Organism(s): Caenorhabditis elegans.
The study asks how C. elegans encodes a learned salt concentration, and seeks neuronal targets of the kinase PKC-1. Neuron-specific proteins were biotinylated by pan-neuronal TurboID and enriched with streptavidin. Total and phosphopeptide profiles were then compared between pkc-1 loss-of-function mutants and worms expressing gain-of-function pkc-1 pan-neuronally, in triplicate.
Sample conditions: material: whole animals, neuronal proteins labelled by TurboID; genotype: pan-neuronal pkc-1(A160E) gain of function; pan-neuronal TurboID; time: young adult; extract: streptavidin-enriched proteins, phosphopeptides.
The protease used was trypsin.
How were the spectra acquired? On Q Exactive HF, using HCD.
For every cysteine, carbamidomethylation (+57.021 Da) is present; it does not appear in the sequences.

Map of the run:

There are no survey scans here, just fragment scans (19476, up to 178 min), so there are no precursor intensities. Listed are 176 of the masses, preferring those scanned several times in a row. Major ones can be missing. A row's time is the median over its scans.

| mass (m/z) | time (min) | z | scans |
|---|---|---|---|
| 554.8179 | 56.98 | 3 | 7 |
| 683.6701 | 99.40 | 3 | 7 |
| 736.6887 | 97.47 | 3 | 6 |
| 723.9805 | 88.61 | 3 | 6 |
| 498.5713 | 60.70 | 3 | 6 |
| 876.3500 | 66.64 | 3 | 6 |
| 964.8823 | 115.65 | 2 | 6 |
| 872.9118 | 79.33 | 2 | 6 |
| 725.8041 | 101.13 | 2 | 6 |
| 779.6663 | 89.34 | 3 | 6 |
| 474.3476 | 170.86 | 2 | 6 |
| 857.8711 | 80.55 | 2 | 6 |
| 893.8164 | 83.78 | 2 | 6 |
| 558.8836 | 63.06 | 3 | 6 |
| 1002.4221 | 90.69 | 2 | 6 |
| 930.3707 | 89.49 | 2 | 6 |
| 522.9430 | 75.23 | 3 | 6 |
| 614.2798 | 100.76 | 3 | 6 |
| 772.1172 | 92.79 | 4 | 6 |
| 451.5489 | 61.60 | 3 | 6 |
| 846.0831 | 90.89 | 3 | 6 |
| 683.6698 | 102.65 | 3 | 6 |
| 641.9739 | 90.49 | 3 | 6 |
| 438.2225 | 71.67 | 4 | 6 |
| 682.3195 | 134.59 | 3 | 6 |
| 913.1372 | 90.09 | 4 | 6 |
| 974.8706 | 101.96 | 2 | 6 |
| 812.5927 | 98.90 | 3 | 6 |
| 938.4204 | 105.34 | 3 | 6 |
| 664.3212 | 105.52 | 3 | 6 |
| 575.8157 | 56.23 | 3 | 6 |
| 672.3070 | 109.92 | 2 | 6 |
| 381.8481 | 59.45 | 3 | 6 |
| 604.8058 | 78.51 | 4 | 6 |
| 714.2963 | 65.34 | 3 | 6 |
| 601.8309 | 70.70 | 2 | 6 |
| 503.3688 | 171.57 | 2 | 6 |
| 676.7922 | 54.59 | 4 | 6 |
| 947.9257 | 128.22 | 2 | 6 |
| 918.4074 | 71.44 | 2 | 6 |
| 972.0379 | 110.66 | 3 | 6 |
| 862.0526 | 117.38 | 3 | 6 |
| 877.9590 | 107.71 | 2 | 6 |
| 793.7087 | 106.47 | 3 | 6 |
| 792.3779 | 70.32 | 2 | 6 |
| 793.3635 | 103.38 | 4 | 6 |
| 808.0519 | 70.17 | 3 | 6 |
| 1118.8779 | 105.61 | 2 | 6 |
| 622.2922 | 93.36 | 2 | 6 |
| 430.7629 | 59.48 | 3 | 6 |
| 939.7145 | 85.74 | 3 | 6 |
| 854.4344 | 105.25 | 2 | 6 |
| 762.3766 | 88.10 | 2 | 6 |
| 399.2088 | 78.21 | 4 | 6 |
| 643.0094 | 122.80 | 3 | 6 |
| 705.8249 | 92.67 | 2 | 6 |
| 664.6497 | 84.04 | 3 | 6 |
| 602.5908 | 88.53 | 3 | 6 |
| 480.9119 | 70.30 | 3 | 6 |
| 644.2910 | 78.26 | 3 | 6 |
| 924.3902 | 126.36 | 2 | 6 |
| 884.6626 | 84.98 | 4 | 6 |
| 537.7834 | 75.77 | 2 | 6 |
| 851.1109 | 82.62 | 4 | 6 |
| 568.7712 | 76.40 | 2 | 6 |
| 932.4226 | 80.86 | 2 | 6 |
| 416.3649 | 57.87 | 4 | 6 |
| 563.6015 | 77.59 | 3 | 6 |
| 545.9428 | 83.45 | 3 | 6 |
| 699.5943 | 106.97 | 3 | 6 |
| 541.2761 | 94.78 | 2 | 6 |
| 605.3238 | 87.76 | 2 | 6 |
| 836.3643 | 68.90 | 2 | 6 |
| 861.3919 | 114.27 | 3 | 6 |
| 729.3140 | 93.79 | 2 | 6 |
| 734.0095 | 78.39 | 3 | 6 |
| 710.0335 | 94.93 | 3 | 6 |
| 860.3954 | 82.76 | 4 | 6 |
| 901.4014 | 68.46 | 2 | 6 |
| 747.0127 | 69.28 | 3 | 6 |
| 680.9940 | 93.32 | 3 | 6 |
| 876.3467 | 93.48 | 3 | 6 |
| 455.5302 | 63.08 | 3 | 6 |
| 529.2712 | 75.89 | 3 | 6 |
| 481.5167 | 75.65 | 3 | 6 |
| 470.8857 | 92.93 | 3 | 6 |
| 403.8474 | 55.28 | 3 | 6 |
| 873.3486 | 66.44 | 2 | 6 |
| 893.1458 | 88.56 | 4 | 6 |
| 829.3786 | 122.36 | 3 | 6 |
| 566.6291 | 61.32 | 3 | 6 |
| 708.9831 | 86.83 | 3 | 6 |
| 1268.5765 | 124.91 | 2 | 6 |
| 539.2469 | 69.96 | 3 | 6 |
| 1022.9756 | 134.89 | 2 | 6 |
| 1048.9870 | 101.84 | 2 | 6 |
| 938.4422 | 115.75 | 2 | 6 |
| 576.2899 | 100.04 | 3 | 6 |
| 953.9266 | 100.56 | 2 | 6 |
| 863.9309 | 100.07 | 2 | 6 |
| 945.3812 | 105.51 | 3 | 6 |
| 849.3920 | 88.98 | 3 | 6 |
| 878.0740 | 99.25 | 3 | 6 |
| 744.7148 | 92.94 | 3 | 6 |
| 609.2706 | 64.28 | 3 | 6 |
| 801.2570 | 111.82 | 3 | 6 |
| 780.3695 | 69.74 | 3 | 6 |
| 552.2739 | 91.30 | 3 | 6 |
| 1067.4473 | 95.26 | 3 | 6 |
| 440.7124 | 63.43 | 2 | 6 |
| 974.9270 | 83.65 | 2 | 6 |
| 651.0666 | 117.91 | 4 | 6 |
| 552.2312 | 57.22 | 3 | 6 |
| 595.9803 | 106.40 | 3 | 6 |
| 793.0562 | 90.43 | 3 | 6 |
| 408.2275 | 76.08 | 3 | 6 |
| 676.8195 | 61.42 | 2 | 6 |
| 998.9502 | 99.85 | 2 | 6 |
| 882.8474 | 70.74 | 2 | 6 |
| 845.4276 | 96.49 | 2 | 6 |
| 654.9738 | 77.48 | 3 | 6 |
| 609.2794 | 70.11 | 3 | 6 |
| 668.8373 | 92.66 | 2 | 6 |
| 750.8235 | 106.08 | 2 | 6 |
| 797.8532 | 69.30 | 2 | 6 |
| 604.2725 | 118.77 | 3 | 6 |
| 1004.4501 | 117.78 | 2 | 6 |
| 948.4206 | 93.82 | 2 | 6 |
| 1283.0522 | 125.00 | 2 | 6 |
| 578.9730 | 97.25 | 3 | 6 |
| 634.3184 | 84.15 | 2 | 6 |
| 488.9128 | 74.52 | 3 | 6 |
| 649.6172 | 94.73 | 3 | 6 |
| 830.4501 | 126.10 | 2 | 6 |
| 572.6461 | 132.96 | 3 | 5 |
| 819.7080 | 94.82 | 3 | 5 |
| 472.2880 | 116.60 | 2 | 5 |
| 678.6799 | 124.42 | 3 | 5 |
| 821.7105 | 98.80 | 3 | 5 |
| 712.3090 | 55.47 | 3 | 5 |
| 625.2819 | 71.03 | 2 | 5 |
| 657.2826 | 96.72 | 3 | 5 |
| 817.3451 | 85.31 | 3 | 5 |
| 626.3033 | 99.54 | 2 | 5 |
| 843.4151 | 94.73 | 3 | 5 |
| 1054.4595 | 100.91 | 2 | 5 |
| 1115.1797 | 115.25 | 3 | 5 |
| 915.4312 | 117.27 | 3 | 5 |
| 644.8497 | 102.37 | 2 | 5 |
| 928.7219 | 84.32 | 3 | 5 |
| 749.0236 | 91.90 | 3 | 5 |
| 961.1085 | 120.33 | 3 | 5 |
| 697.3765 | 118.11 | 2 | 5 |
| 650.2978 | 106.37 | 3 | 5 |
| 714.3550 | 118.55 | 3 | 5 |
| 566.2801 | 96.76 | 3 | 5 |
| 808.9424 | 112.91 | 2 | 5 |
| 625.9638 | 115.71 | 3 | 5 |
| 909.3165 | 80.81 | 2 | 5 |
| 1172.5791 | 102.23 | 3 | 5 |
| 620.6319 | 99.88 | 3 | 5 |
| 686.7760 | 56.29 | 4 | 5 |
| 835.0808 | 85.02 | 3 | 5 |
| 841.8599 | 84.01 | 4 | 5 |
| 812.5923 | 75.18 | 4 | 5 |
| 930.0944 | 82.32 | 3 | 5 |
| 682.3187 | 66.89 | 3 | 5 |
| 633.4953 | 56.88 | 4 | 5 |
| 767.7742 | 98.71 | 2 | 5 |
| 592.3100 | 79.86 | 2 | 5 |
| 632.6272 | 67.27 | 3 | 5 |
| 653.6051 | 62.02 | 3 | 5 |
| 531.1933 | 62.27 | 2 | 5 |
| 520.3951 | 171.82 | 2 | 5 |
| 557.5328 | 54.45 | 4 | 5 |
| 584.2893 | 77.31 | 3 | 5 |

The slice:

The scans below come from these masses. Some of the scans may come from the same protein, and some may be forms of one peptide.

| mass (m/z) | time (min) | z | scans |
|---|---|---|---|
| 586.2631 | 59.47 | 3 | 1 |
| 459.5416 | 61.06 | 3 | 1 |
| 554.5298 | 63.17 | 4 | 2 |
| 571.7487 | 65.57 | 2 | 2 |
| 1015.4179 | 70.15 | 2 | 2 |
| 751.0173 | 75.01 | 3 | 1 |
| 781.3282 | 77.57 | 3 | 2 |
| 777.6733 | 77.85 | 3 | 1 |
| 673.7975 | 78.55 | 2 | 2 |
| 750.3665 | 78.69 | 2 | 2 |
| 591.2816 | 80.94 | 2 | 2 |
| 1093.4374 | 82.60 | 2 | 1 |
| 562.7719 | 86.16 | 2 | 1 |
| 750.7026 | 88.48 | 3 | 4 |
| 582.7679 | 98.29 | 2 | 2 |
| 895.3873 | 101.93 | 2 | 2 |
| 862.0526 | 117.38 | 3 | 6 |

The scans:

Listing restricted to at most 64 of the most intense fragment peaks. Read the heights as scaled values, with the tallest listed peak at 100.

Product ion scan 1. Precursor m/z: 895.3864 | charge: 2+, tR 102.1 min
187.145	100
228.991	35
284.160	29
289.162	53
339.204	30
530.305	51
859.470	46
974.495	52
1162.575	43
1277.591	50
Fragment matches:
289.162 → y3+
974.495 → y10+
530.305 → y6+
1277.591 → y13+
859.470 → y9+
1162.575 → y12+
284.160 → b3-H3PO4+
Peptide candidates:
  T(ph)ISMDSTDSEIGALGGR, tentative, 45%
  TIS(ph)MDSTDSEIGALGGR, tentative, 40%

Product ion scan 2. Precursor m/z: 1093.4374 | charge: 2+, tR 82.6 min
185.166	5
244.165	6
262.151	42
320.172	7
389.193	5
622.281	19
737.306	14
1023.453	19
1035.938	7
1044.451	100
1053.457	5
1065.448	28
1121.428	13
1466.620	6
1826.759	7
Fragment matches:
1044.451 → p-H3PO4++
262.151 → y2+
1065.448 → y11+
622.281 → y6+
1023.453 → b8-H3PO4+
737.306 → y7+
1121.428 → b8+
1826.759 → b17-H3PO4+
320.172 → b2+
1466.620 → b13-H3PO4+
389.193 → b3-H3PO4+
Peptide candidates:
  RYS(ph)YENIDGVGDDASSDSR, fairly confident, 90%

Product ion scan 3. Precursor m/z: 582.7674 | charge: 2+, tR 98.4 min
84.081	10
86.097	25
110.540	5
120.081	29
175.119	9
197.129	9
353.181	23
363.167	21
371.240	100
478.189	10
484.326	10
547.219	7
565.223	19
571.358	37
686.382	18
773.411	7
Fragment matches:
371.240 → y3+
571.358 → y5+
86.097 → imm. L/I
686.382 → y6+
484.326 → y4+
175.119 → y1+
197.129 → a2+
773.411 → y7+
Peptide candidates:
  (pyro)-QLS(ph)SDSLPVR, fairly confident, 90%
  (pyro)-QLSS(ph)DSLPVR, doubtful, 5%

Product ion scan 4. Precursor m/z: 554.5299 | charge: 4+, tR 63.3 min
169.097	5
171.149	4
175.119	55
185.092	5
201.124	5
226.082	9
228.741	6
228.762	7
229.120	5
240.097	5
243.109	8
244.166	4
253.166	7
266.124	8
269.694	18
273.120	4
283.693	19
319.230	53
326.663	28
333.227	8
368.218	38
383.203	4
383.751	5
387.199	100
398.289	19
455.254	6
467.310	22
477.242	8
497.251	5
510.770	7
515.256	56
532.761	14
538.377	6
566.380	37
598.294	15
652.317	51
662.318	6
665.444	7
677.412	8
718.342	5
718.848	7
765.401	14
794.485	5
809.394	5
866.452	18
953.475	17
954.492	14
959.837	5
Fragment matches:
387.199 → y3+
515.256 → y4+
175.119 → y1+
652.317 → y5+
566.380 → b5-H3PO4+
326.663 → y5++
467.310 → b4-H3PO4+
398.289 → b3+
283.693 → b5-H3PO4++
866.452 → y7+
953.475 → y8+
598.294 → y10++
765.401 → y6+
532.761 → y9-NH3++
954.492 → b16-H2O++
477.242 → y8++
333.227 → b6-H3PO4++
243.109 → int QN
266.124 → int HQ
665.444 → b6-H3PO4+
510.770 → b8++
253.166 → b2-NH3+
718.848 → y12-NH3++ 13C
662.318 → y11++
718.342 → y12-NH3++
229.120 → int VE
497.251 → y4-H2O+
201.124 → int VE-CO
794.485 → b7-H3PO4+
273.120 → y2-NH3+
383.203 → y6++
Peptide candidates:
  IRKS(ph)VVEQNQSTIHQPDR, confident, 99%

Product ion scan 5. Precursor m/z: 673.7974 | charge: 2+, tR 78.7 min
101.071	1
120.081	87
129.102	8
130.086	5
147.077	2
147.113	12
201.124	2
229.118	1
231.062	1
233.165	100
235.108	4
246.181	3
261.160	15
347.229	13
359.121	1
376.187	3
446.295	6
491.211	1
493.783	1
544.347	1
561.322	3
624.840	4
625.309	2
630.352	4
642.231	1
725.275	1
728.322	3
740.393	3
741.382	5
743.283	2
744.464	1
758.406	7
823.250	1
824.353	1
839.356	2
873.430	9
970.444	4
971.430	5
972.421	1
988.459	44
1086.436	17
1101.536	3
Fragment matches:
233.165 → a2+
120.081 → imm. F
988.459 → y9-H3PO4+
1086.436 → y9+
261.160 → b2+
347.229 → y3+
147.113 → y1+
873.430 → y8-H3PO4+
129.102 → y1-H2O+
758.406 → y7-H3PO4+
446.295 → y4+
130.086 → y1-NH3+
630.352 → y6-H3PO4+
246.181 → y2+
561.322 → y5+
376.187 → b3+
728.322 → y6+
1101.536 → y10-H3PO4+
201.124 → int VT
839.356 → y7-NH3+
359.121 → int DDQ
229.118 → int ID
491.211 → b4+
101.071 → imm. Q
231.062 → int DD
Peptide candidates:
  FIDDQS(ph)DVTVK, confident, 99%

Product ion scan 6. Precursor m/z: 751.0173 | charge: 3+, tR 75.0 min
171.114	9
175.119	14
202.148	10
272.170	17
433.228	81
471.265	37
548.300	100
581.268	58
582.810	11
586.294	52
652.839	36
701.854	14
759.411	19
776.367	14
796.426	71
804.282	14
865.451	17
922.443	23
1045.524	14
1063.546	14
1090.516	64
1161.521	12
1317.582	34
Fragment matches:
433.228 → y8-H3PO4++
796.426 → y7+
1090.516 → b11+
581.268 → y10++
586.294 → y5+
471.265 → y4+
922.443 → b9+
272.170 → y2+
865.451 → y8-H3PO4+
175.119 → y1+
1063.546 → y10-H3PO4+
1161.521 → y10+
Peptide candidates:
  KFSTNEGASPAPTS(ph)PIDAQPR, fairly confident, 90%

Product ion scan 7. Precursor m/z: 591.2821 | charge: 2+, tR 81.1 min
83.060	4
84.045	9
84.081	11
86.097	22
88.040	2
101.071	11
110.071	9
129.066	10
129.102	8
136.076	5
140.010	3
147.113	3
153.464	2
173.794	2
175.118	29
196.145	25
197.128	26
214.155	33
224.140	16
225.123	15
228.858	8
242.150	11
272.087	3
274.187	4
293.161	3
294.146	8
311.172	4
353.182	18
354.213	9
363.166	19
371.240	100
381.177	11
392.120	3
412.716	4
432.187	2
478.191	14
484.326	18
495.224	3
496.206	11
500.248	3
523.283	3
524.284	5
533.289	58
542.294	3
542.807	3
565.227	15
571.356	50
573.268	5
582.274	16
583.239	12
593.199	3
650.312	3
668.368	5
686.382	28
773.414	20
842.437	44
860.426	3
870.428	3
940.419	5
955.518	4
Against scan 3, the neutral mass is about 17.03 Da heavier. Shared peaks include that scan's y1+, y3+, y4+, y5+, y6+ and y7+.
Fragment matches:
371.240 → y3+
571.356 → y5+
842.437 → y8-H3PO4+
214.155 → a2+
175.118 → y1+
686.382 → y6+
197.128 → int PV
86.097 → imm. L/I
773.414 → y7+
484.326 → y4+
582.274 → p-H2O++
224.140 → b2-H2O+
225.123 → b2-NH3+
101.071 → a1+
242.150 → b2+
84.045 → imm. Q-NH3
354.213 → y3-NH3+
668.368 → y6-H2O+
940.419 → y8+
955.518 → y9-H3PO4+
274.187 → y2+
311.172 → b3-H3PO4+
542.294 → p-H3PO4++
392.120 → b3-NH3+
593.199 → b5-H2O+
88.040 → imm. D
Peptide candidates:
  QLS(ph)SDSLPVR, confident, 99%

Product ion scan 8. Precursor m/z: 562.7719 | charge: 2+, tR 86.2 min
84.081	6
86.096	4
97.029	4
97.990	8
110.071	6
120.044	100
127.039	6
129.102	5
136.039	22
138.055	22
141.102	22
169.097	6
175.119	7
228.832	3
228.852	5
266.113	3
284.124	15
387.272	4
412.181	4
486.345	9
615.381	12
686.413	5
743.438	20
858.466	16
Fragment matches:
743.438 → y7+
858.466 → y8+
284.124 → b3-H3PO4+
615.381 → y5+
486.345 → y4+
175.119 → y1+
169.097 → b2-H3PO4+
686.413 → y6+
86.096 → imm. L/I
412.181 → b5-H3PO4+
387.272 → y3+
Peptide candidates:
  S(ph)VDGAEVVLR, confident, 99%

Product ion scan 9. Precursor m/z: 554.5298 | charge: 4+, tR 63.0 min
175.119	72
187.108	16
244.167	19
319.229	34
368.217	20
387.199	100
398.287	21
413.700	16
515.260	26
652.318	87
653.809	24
Fragment matches:
387.199 → y3+
652.318 → y5+
175.119 → y1+
515.260 → y4+
653.809 → y11-NH3++
398.287 → b3+
Peptide candidates:
  IRKS(ph)VVEQNQSTIHQPDR, tentative, 40%
  IRKSVVEQNQS(ph)TIHQPDR, doubtful, 35%
  IRKSVVEQNQST(ph)IHQPDR, doubtful, 15%

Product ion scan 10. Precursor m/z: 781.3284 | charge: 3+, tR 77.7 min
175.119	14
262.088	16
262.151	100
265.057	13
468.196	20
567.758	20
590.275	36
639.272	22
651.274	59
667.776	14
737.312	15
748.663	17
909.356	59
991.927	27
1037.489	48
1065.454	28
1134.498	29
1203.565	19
Compared with scan 2, the neutral mass is about 156.10 Da heavier. The peaks in common include that scan's y2+, y7+ and y11+.
Fragment matches:
262.151 → y2+
909.356 → y9+
590.275 → b9-H3PO4++
1065.454 → y11+
991.927 → b18-H3PO4++
639.272 → b9++
468.196 → b6++
748.663 → p-H3PO4+++
737.312 → y7+
667.776 → b10++
175.119 → y1+
Peptide candidates:
  RRYS(ph)YENIDGVGDDASSDSR, fairly confident, 85%

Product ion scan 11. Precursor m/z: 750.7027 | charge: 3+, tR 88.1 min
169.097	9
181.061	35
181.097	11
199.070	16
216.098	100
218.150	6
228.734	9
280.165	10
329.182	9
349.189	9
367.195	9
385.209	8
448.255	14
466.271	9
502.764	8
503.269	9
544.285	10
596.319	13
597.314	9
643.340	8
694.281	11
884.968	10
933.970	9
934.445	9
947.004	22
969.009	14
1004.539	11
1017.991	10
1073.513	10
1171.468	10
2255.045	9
Fragment matches:
216.098 → b2+
199.070 → b2-NH3+
969.009 → y19-H3PO4++
1004.539 → y9+
884.968 → y17-H3PO4++
544.285 → y10-H3PO4++
1017.991 → y19++
1073.513 → y20-NH3++
503.269 → y9++ 13C
933.970 → y17++
169.097 → int PA
643.340 → y12-H3PO4++
385.209 → int PTVS
502.764 → y9++
Peptide candidates:
  SQPAPTVSVPTT(ph)PSGTSFRPR, leaning, 80%

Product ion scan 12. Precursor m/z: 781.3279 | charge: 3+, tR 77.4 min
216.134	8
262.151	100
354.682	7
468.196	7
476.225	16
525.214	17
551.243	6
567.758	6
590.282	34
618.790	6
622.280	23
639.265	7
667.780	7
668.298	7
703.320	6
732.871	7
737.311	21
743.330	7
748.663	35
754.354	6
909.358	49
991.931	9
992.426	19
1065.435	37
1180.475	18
The same precursor as scan 10 and at about the same time. Recurring here: scan 10's b6++, b9++, b10++, y2+, y7+, y9+ and y11+.
Fragment matches:
262.151 → y2+
909.358 → y9+
1065.435 → y11+
748.663 → p-H3PO4+++
590.282 → b9-H3PO4++
622.280 → y6+
737.311 → y7+
992.426 → b18-H3PO4++ 13C
1180.475 → y12+
525.214 → b7++
476.225 → b7-H3PO4++
991.931 → b18-H3PO4++
667.780 → b10++
468.196 → b6++
639.265 → b9++
354.682 → b5-H3PO4++
754.354 → b13-H3PO4++
551.243 → y5+
618.790 → b10-H3PO4++
Peptide candidates:
  RRYS(ph)YENIDGVGDDASSDSR, confident, 99%

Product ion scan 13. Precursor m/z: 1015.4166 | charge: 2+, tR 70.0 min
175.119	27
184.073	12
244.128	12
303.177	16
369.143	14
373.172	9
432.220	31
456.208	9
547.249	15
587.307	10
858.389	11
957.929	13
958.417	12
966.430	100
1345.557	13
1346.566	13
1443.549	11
Fragment matches:
966.430 → p-H3PO4++
432.220 → y3+
175.119 → y1+
303.177 → y2+
547.249 → y4+
1346.566 → y11-H3PO4+ 13C
1345.557 → y11-H3PO4+
244.128 → b2+
858.389 → y7-H3PO4+
1443.549 → y11+
587.307 → b5+
373.172 → b3+
456.208 → b4-H2O+
Peptide candidates:
  KDETINEEDS(ph)EIDEQR, confident, 99%

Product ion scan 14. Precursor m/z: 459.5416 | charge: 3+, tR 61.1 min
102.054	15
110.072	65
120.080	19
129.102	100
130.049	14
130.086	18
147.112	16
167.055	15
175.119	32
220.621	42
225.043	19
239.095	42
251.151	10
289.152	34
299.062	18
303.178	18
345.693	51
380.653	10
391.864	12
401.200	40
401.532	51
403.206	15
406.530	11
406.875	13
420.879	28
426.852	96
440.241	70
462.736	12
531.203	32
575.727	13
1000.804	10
Fragment matches:
440.241 → y3+
110.072 → imm. H
345.693 → y5++
220.621 → y3++
289.152 → y4++
175.119 → y1+
120.080 → imm. F
303.178 → y2+
102.054 → a1+
403.206 → y6++
130.049 → b1+
Peptide candidates:
  (ac)-SS(ph)FKDIHHQR, leaning, 65%
  (ac)-S(ph)SFKDIHHQR, doubtful, 35%

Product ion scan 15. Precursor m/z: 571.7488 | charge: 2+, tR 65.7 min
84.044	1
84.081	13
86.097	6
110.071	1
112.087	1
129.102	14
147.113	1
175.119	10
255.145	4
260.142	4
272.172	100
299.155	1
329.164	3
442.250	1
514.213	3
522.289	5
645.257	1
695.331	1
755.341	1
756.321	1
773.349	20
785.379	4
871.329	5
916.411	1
Fragment matches:
272.172 → y2+
773.349 → b7-H3PO4+
84.081 → imm. K-NH3
175.119 → y1+
86.097 → imm. L/I
871.329 → b7+
260.142 → b2+
255.145 → y2-NH3+
785.379 → y7-H3PO4+
329.164 → b3-H3PO4+
442.250 → b4-H3PO4+
916.411 → y8-H3PO4+
112.087 → imm. R-NH3
Peptide candidates:
  KMS(ph)ITDDPR, fairly confident, 85%
  KMSIT(ph)DDPR, doubtful, 15%

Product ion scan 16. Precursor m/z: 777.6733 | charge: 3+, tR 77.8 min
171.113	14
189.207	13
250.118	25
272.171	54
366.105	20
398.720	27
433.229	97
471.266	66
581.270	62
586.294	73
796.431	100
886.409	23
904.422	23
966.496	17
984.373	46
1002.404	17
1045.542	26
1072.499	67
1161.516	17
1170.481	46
Fragment matches:
796.431 → y7+
433.229 → y8-H3PO4++
586.294 → y5+
1072.499 → b11-H3PO4+
471.266 → y4+
581.270 → y10++
272.171 → y2+
984.373 → b9-H2O+
1170.481 → b11+
398.720 → y7++
904.422 → b9-H3PO4+
366.105 → int PTS(ph)
966.496 → y9-H3PO4+
Peptide candidates:
  KFSTNEGAS(ph)PAPTS(ph)PIDAQPR, doubtful, 35%
  KFS(ph)TNEGASPAPTS(ph)PIDAQPR, doubtful, 30%
  KFST(ph)NEGASPAPTS(ph)PIDAQPR, doubtful, 20%

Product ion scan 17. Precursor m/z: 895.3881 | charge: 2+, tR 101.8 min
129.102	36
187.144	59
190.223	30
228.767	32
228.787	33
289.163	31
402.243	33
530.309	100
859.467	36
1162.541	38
Fragment matches:
530.309 → y6+
187.144 → a2+
859.467 → y9+
402.243 → y4+
289.163 → y3+
Peptide candidates:
  TISMDS(ph)TDSEIGALGGR, doubtful, 35%
  TIS(ph)MDSTDSEIGALGGR, doubtful, 20%
  T(ph)ISMDSTDSEIGALGGR, doubtful, 20%
  TISMDST(ph)DSEIGALGGR, doubtful, 10%

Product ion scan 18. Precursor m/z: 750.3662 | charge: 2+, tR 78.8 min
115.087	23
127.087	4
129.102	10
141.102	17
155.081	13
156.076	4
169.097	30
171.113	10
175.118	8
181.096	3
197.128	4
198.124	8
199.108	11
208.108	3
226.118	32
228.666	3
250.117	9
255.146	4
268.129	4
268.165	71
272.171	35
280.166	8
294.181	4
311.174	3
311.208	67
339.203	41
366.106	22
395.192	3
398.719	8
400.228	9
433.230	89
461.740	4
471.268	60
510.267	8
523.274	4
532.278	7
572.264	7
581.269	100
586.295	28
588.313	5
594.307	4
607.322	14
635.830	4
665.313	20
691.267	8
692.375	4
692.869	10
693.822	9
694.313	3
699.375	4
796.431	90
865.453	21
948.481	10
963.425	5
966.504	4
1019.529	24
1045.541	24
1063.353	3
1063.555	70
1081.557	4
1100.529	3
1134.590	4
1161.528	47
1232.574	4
Fragment matches:
581.269 → y10++
796.431 → y7+
433.230 → y8-H3PO4++
268.165 → b3+
1063.555 → y10-H3PO4+
311.208 → a4+
471.268 → y4+
1161.528 → y10+
339.203 → b4+
272.171 → y2+
226.118 → int QP
169.097 → int PA
586.295 → y5+
366.106 → int PTS(ph)
865.453 → y8-H3PO4+
665.313 → y12++
141.102 → int PA-CO
155.081 → int GP
199.108 → int PT
171.113 → b2+
693.822 → y13++
400.228 → y3+
691.267 → int PTS(ph)PID
198.124 → int QP-CO
398.719 → y7++
175.118 → y1+
532.278 → y10-H3PO4++
572.264 → y10-H2O++
963.425 → y8+
1232.574 → y11+
966.504 → y9-H3PO4+
127.087 → int GP-CO
255.146 → y2-NH3+
1134.590 → y11-H3PO4+
699.375 → y6+
181.096 → int PT-H2O
Peptide candidates:
  LGPAPTS(ph)PIDAQPR, confident, 99%

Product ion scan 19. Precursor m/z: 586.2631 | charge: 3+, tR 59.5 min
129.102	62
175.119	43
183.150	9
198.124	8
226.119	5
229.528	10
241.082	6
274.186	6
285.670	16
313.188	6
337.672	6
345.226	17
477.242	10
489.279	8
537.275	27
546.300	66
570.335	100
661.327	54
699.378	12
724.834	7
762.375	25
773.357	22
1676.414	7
Fragment matches:
546.300 → y5+
661.327 → y6+
175.119 → y1+
762.375 → y7+
773.357 → y15-H3PO4++
183.150 → a2+
489.279 → y4+
724.834 → y14-H3PO4++
274.186 → y2+
Peptide candidates:
  LPS(ph)KGSTDETDGSQVR, tentative, 40%
  LPSKGS(ph)TDETDGSQVR, doubtful, 30%
  LPSKGST(ph)DETDGSQVR, doubtful, 25%

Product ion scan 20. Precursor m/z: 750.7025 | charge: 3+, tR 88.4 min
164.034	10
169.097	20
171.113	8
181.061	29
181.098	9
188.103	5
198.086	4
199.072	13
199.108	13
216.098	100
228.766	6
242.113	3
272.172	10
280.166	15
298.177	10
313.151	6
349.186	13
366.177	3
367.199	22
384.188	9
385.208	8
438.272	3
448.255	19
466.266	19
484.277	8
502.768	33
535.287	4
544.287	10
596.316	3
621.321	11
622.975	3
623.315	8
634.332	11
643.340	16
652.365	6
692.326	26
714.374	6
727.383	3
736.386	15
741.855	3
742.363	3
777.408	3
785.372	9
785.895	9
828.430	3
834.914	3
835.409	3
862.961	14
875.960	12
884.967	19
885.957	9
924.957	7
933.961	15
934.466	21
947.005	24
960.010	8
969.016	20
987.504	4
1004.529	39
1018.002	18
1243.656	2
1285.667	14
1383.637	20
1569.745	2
Fragment matches:
216.098 → b2+
1004.529 → y9+
502.768 → y9++
692.326 → y12++
367.199 → int PAPT
934.466 → y17++ 13C
169.097 → int PA
1383.637 → y12+
969.016 → y19-H3PO4++
466.266 → int PAPTV
884.967 → y17-H3PO4++
1018.002 → y19++
643.340 → y12-H3PO4++
933.961 → y17++
280.166 → int PTV-H2O
736.386 → y14-H3PO4++
1285.667 → y12-H3PO4+
199.108 → int PT
199.072 → b2-NH3+
298.177 → int PTV
544.287 → y10-H3PO4++
272.172 → y2+
384.188 → b4+
181.098 → int PT-H2O
785.372 → y14++
484.277 → int PTVSV
385.208 → int PTVS
171.113 → int PT-CO
924.957 → y17-H2O++
313.151 → b3+
188.103 → a2+
198.086 → b2-H2O+
987.504 → y9-NH3+
742.363 → y13++ 13C
835.409 → y15++ 13C
242.113 → int PSG
741.855 → y13++
366.177 → b4-H2O+
834.914 → y15++
1569.745 → y14+
Peptide candidates:
  SQPAPTVSVPTT(ph)PSGTSFRPR, confident, 98%

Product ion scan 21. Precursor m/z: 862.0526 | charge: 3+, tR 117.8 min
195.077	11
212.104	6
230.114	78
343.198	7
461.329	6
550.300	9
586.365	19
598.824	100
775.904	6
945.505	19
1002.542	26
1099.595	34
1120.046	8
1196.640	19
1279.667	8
Fragment matches: none made
Peptide candidates: no peptide assigned

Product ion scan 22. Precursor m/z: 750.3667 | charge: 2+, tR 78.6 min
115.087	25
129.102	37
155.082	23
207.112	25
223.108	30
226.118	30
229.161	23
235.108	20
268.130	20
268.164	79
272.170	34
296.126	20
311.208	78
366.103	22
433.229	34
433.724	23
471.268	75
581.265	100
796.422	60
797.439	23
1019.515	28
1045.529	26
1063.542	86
The same precursor as scan 18 and at about the same time. Shared peaks include that scan's b3+, y2+, y4+, y7+ and y10++.
Fragment matches:
581.265 → y10++
1063.542 → y10-H3PO4+
268.164 → b3+
471.268 → y4+
796.422 → y7+
272.170 → y2+
433.229 → y8-H3PO4++
226.118 → int QP
155.082 → int GP
366.103 → int PTS(ph)
Peptide candidates:
  LGPAPTS(ph)PIDAQPR, fairly confident, 85%

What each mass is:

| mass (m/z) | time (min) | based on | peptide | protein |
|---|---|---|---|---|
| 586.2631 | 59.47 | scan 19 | LPS(ph)KGSTDETDGSQVR (site uncertain) | sel-5 |
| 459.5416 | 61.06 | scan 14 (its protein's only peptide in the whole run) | (ac)-SS(ph)FKDIHHQR (site uncertain) | aakg-2 (rests on one peptide) |
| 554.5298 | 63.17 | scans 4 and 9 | IRKS(ph)VVEQNQSTIHQPDR | rbc-2 |
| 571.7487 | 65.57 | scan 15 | KMS(ph)ITDDPR (site uncertain) | Expressed conserved protein (H2L0G8) |
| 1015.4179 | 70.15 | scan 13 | KDETINEEDS(ph)EIDEQR | sel-5 |
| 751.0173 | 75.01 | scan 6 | KFSTNEGASPAPTS(ph)PIDAQPR | Expressed conserved protein (H2L0G8) |
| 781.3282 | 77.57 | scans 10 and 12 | RRYS(ph)YENIDGVGDDASSDSR | sel-5 |
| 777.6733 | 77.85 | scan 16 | KFSTNEGAS(ph)PAPTS(ph)PIDAQPR (site uncertain) | Expressed conserved protein (H2L0G8) |
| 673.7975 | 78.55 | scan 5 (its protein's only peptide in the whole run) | FIDDQS(ph)DVTVK | syg-1 (rests on one peptide) |
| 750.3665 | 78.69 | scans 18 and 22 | LGPAPTS(ph)PIDAQPR | a variant or close relative of Expressed conserved protein (H2L0G8) |
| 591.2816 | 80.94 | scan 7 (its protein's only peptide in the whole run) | QLS(ph)SDSLPVR | eat-16 (rests on one peptide) |
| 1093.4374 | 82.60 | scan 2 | RYS(ph)YENIDGVGDDASSDSR | sel-5 |
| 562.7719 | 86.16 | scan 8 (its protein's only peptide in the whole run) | S(ph)VDGAEVVLR | rga-6 (rests on one peptide) |
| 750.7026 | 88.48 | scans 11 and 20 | SQPAPTVSVPTT(ph)PSGTSFRPR | rbc-2 |
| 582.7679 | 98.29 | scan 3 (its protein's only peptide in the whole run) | (pyro)-QLS(ph)SDSLPVR (site uncertain) | eat-16 (rests on one peptide) |
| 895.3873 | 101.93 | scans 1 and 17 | T(ph)ISMDSTDSEIGALGGR (site uncertain) | Expressed conserved protein (H2L0G8) |
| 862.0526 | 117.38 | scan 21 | unknown | - |

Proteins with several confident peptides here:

- Scans 1, 6, 15, 16, 17, 18 and 22: 4 peptides of Expressed conserved protein (CELE_M01H9.3, H2L0G8) or of its close relatives.
- Scans 2, 10, 12, 13 and 19: 4 peptides of Serine/threonine-protein kinase sel-5 (sel-5, G5ECQ3). These scans cover residues 432-447, 685-700 and 705-724 of its 1077 residues.
- Scans 4, 9 and 20: 2 peptides of WD_REPEATS_REGION domain-containing protein (rbc-2, Q9BL05). These scans cover residues 875-892 and 1330-1350 of its 1373 residues. Scan 11 may belong here too.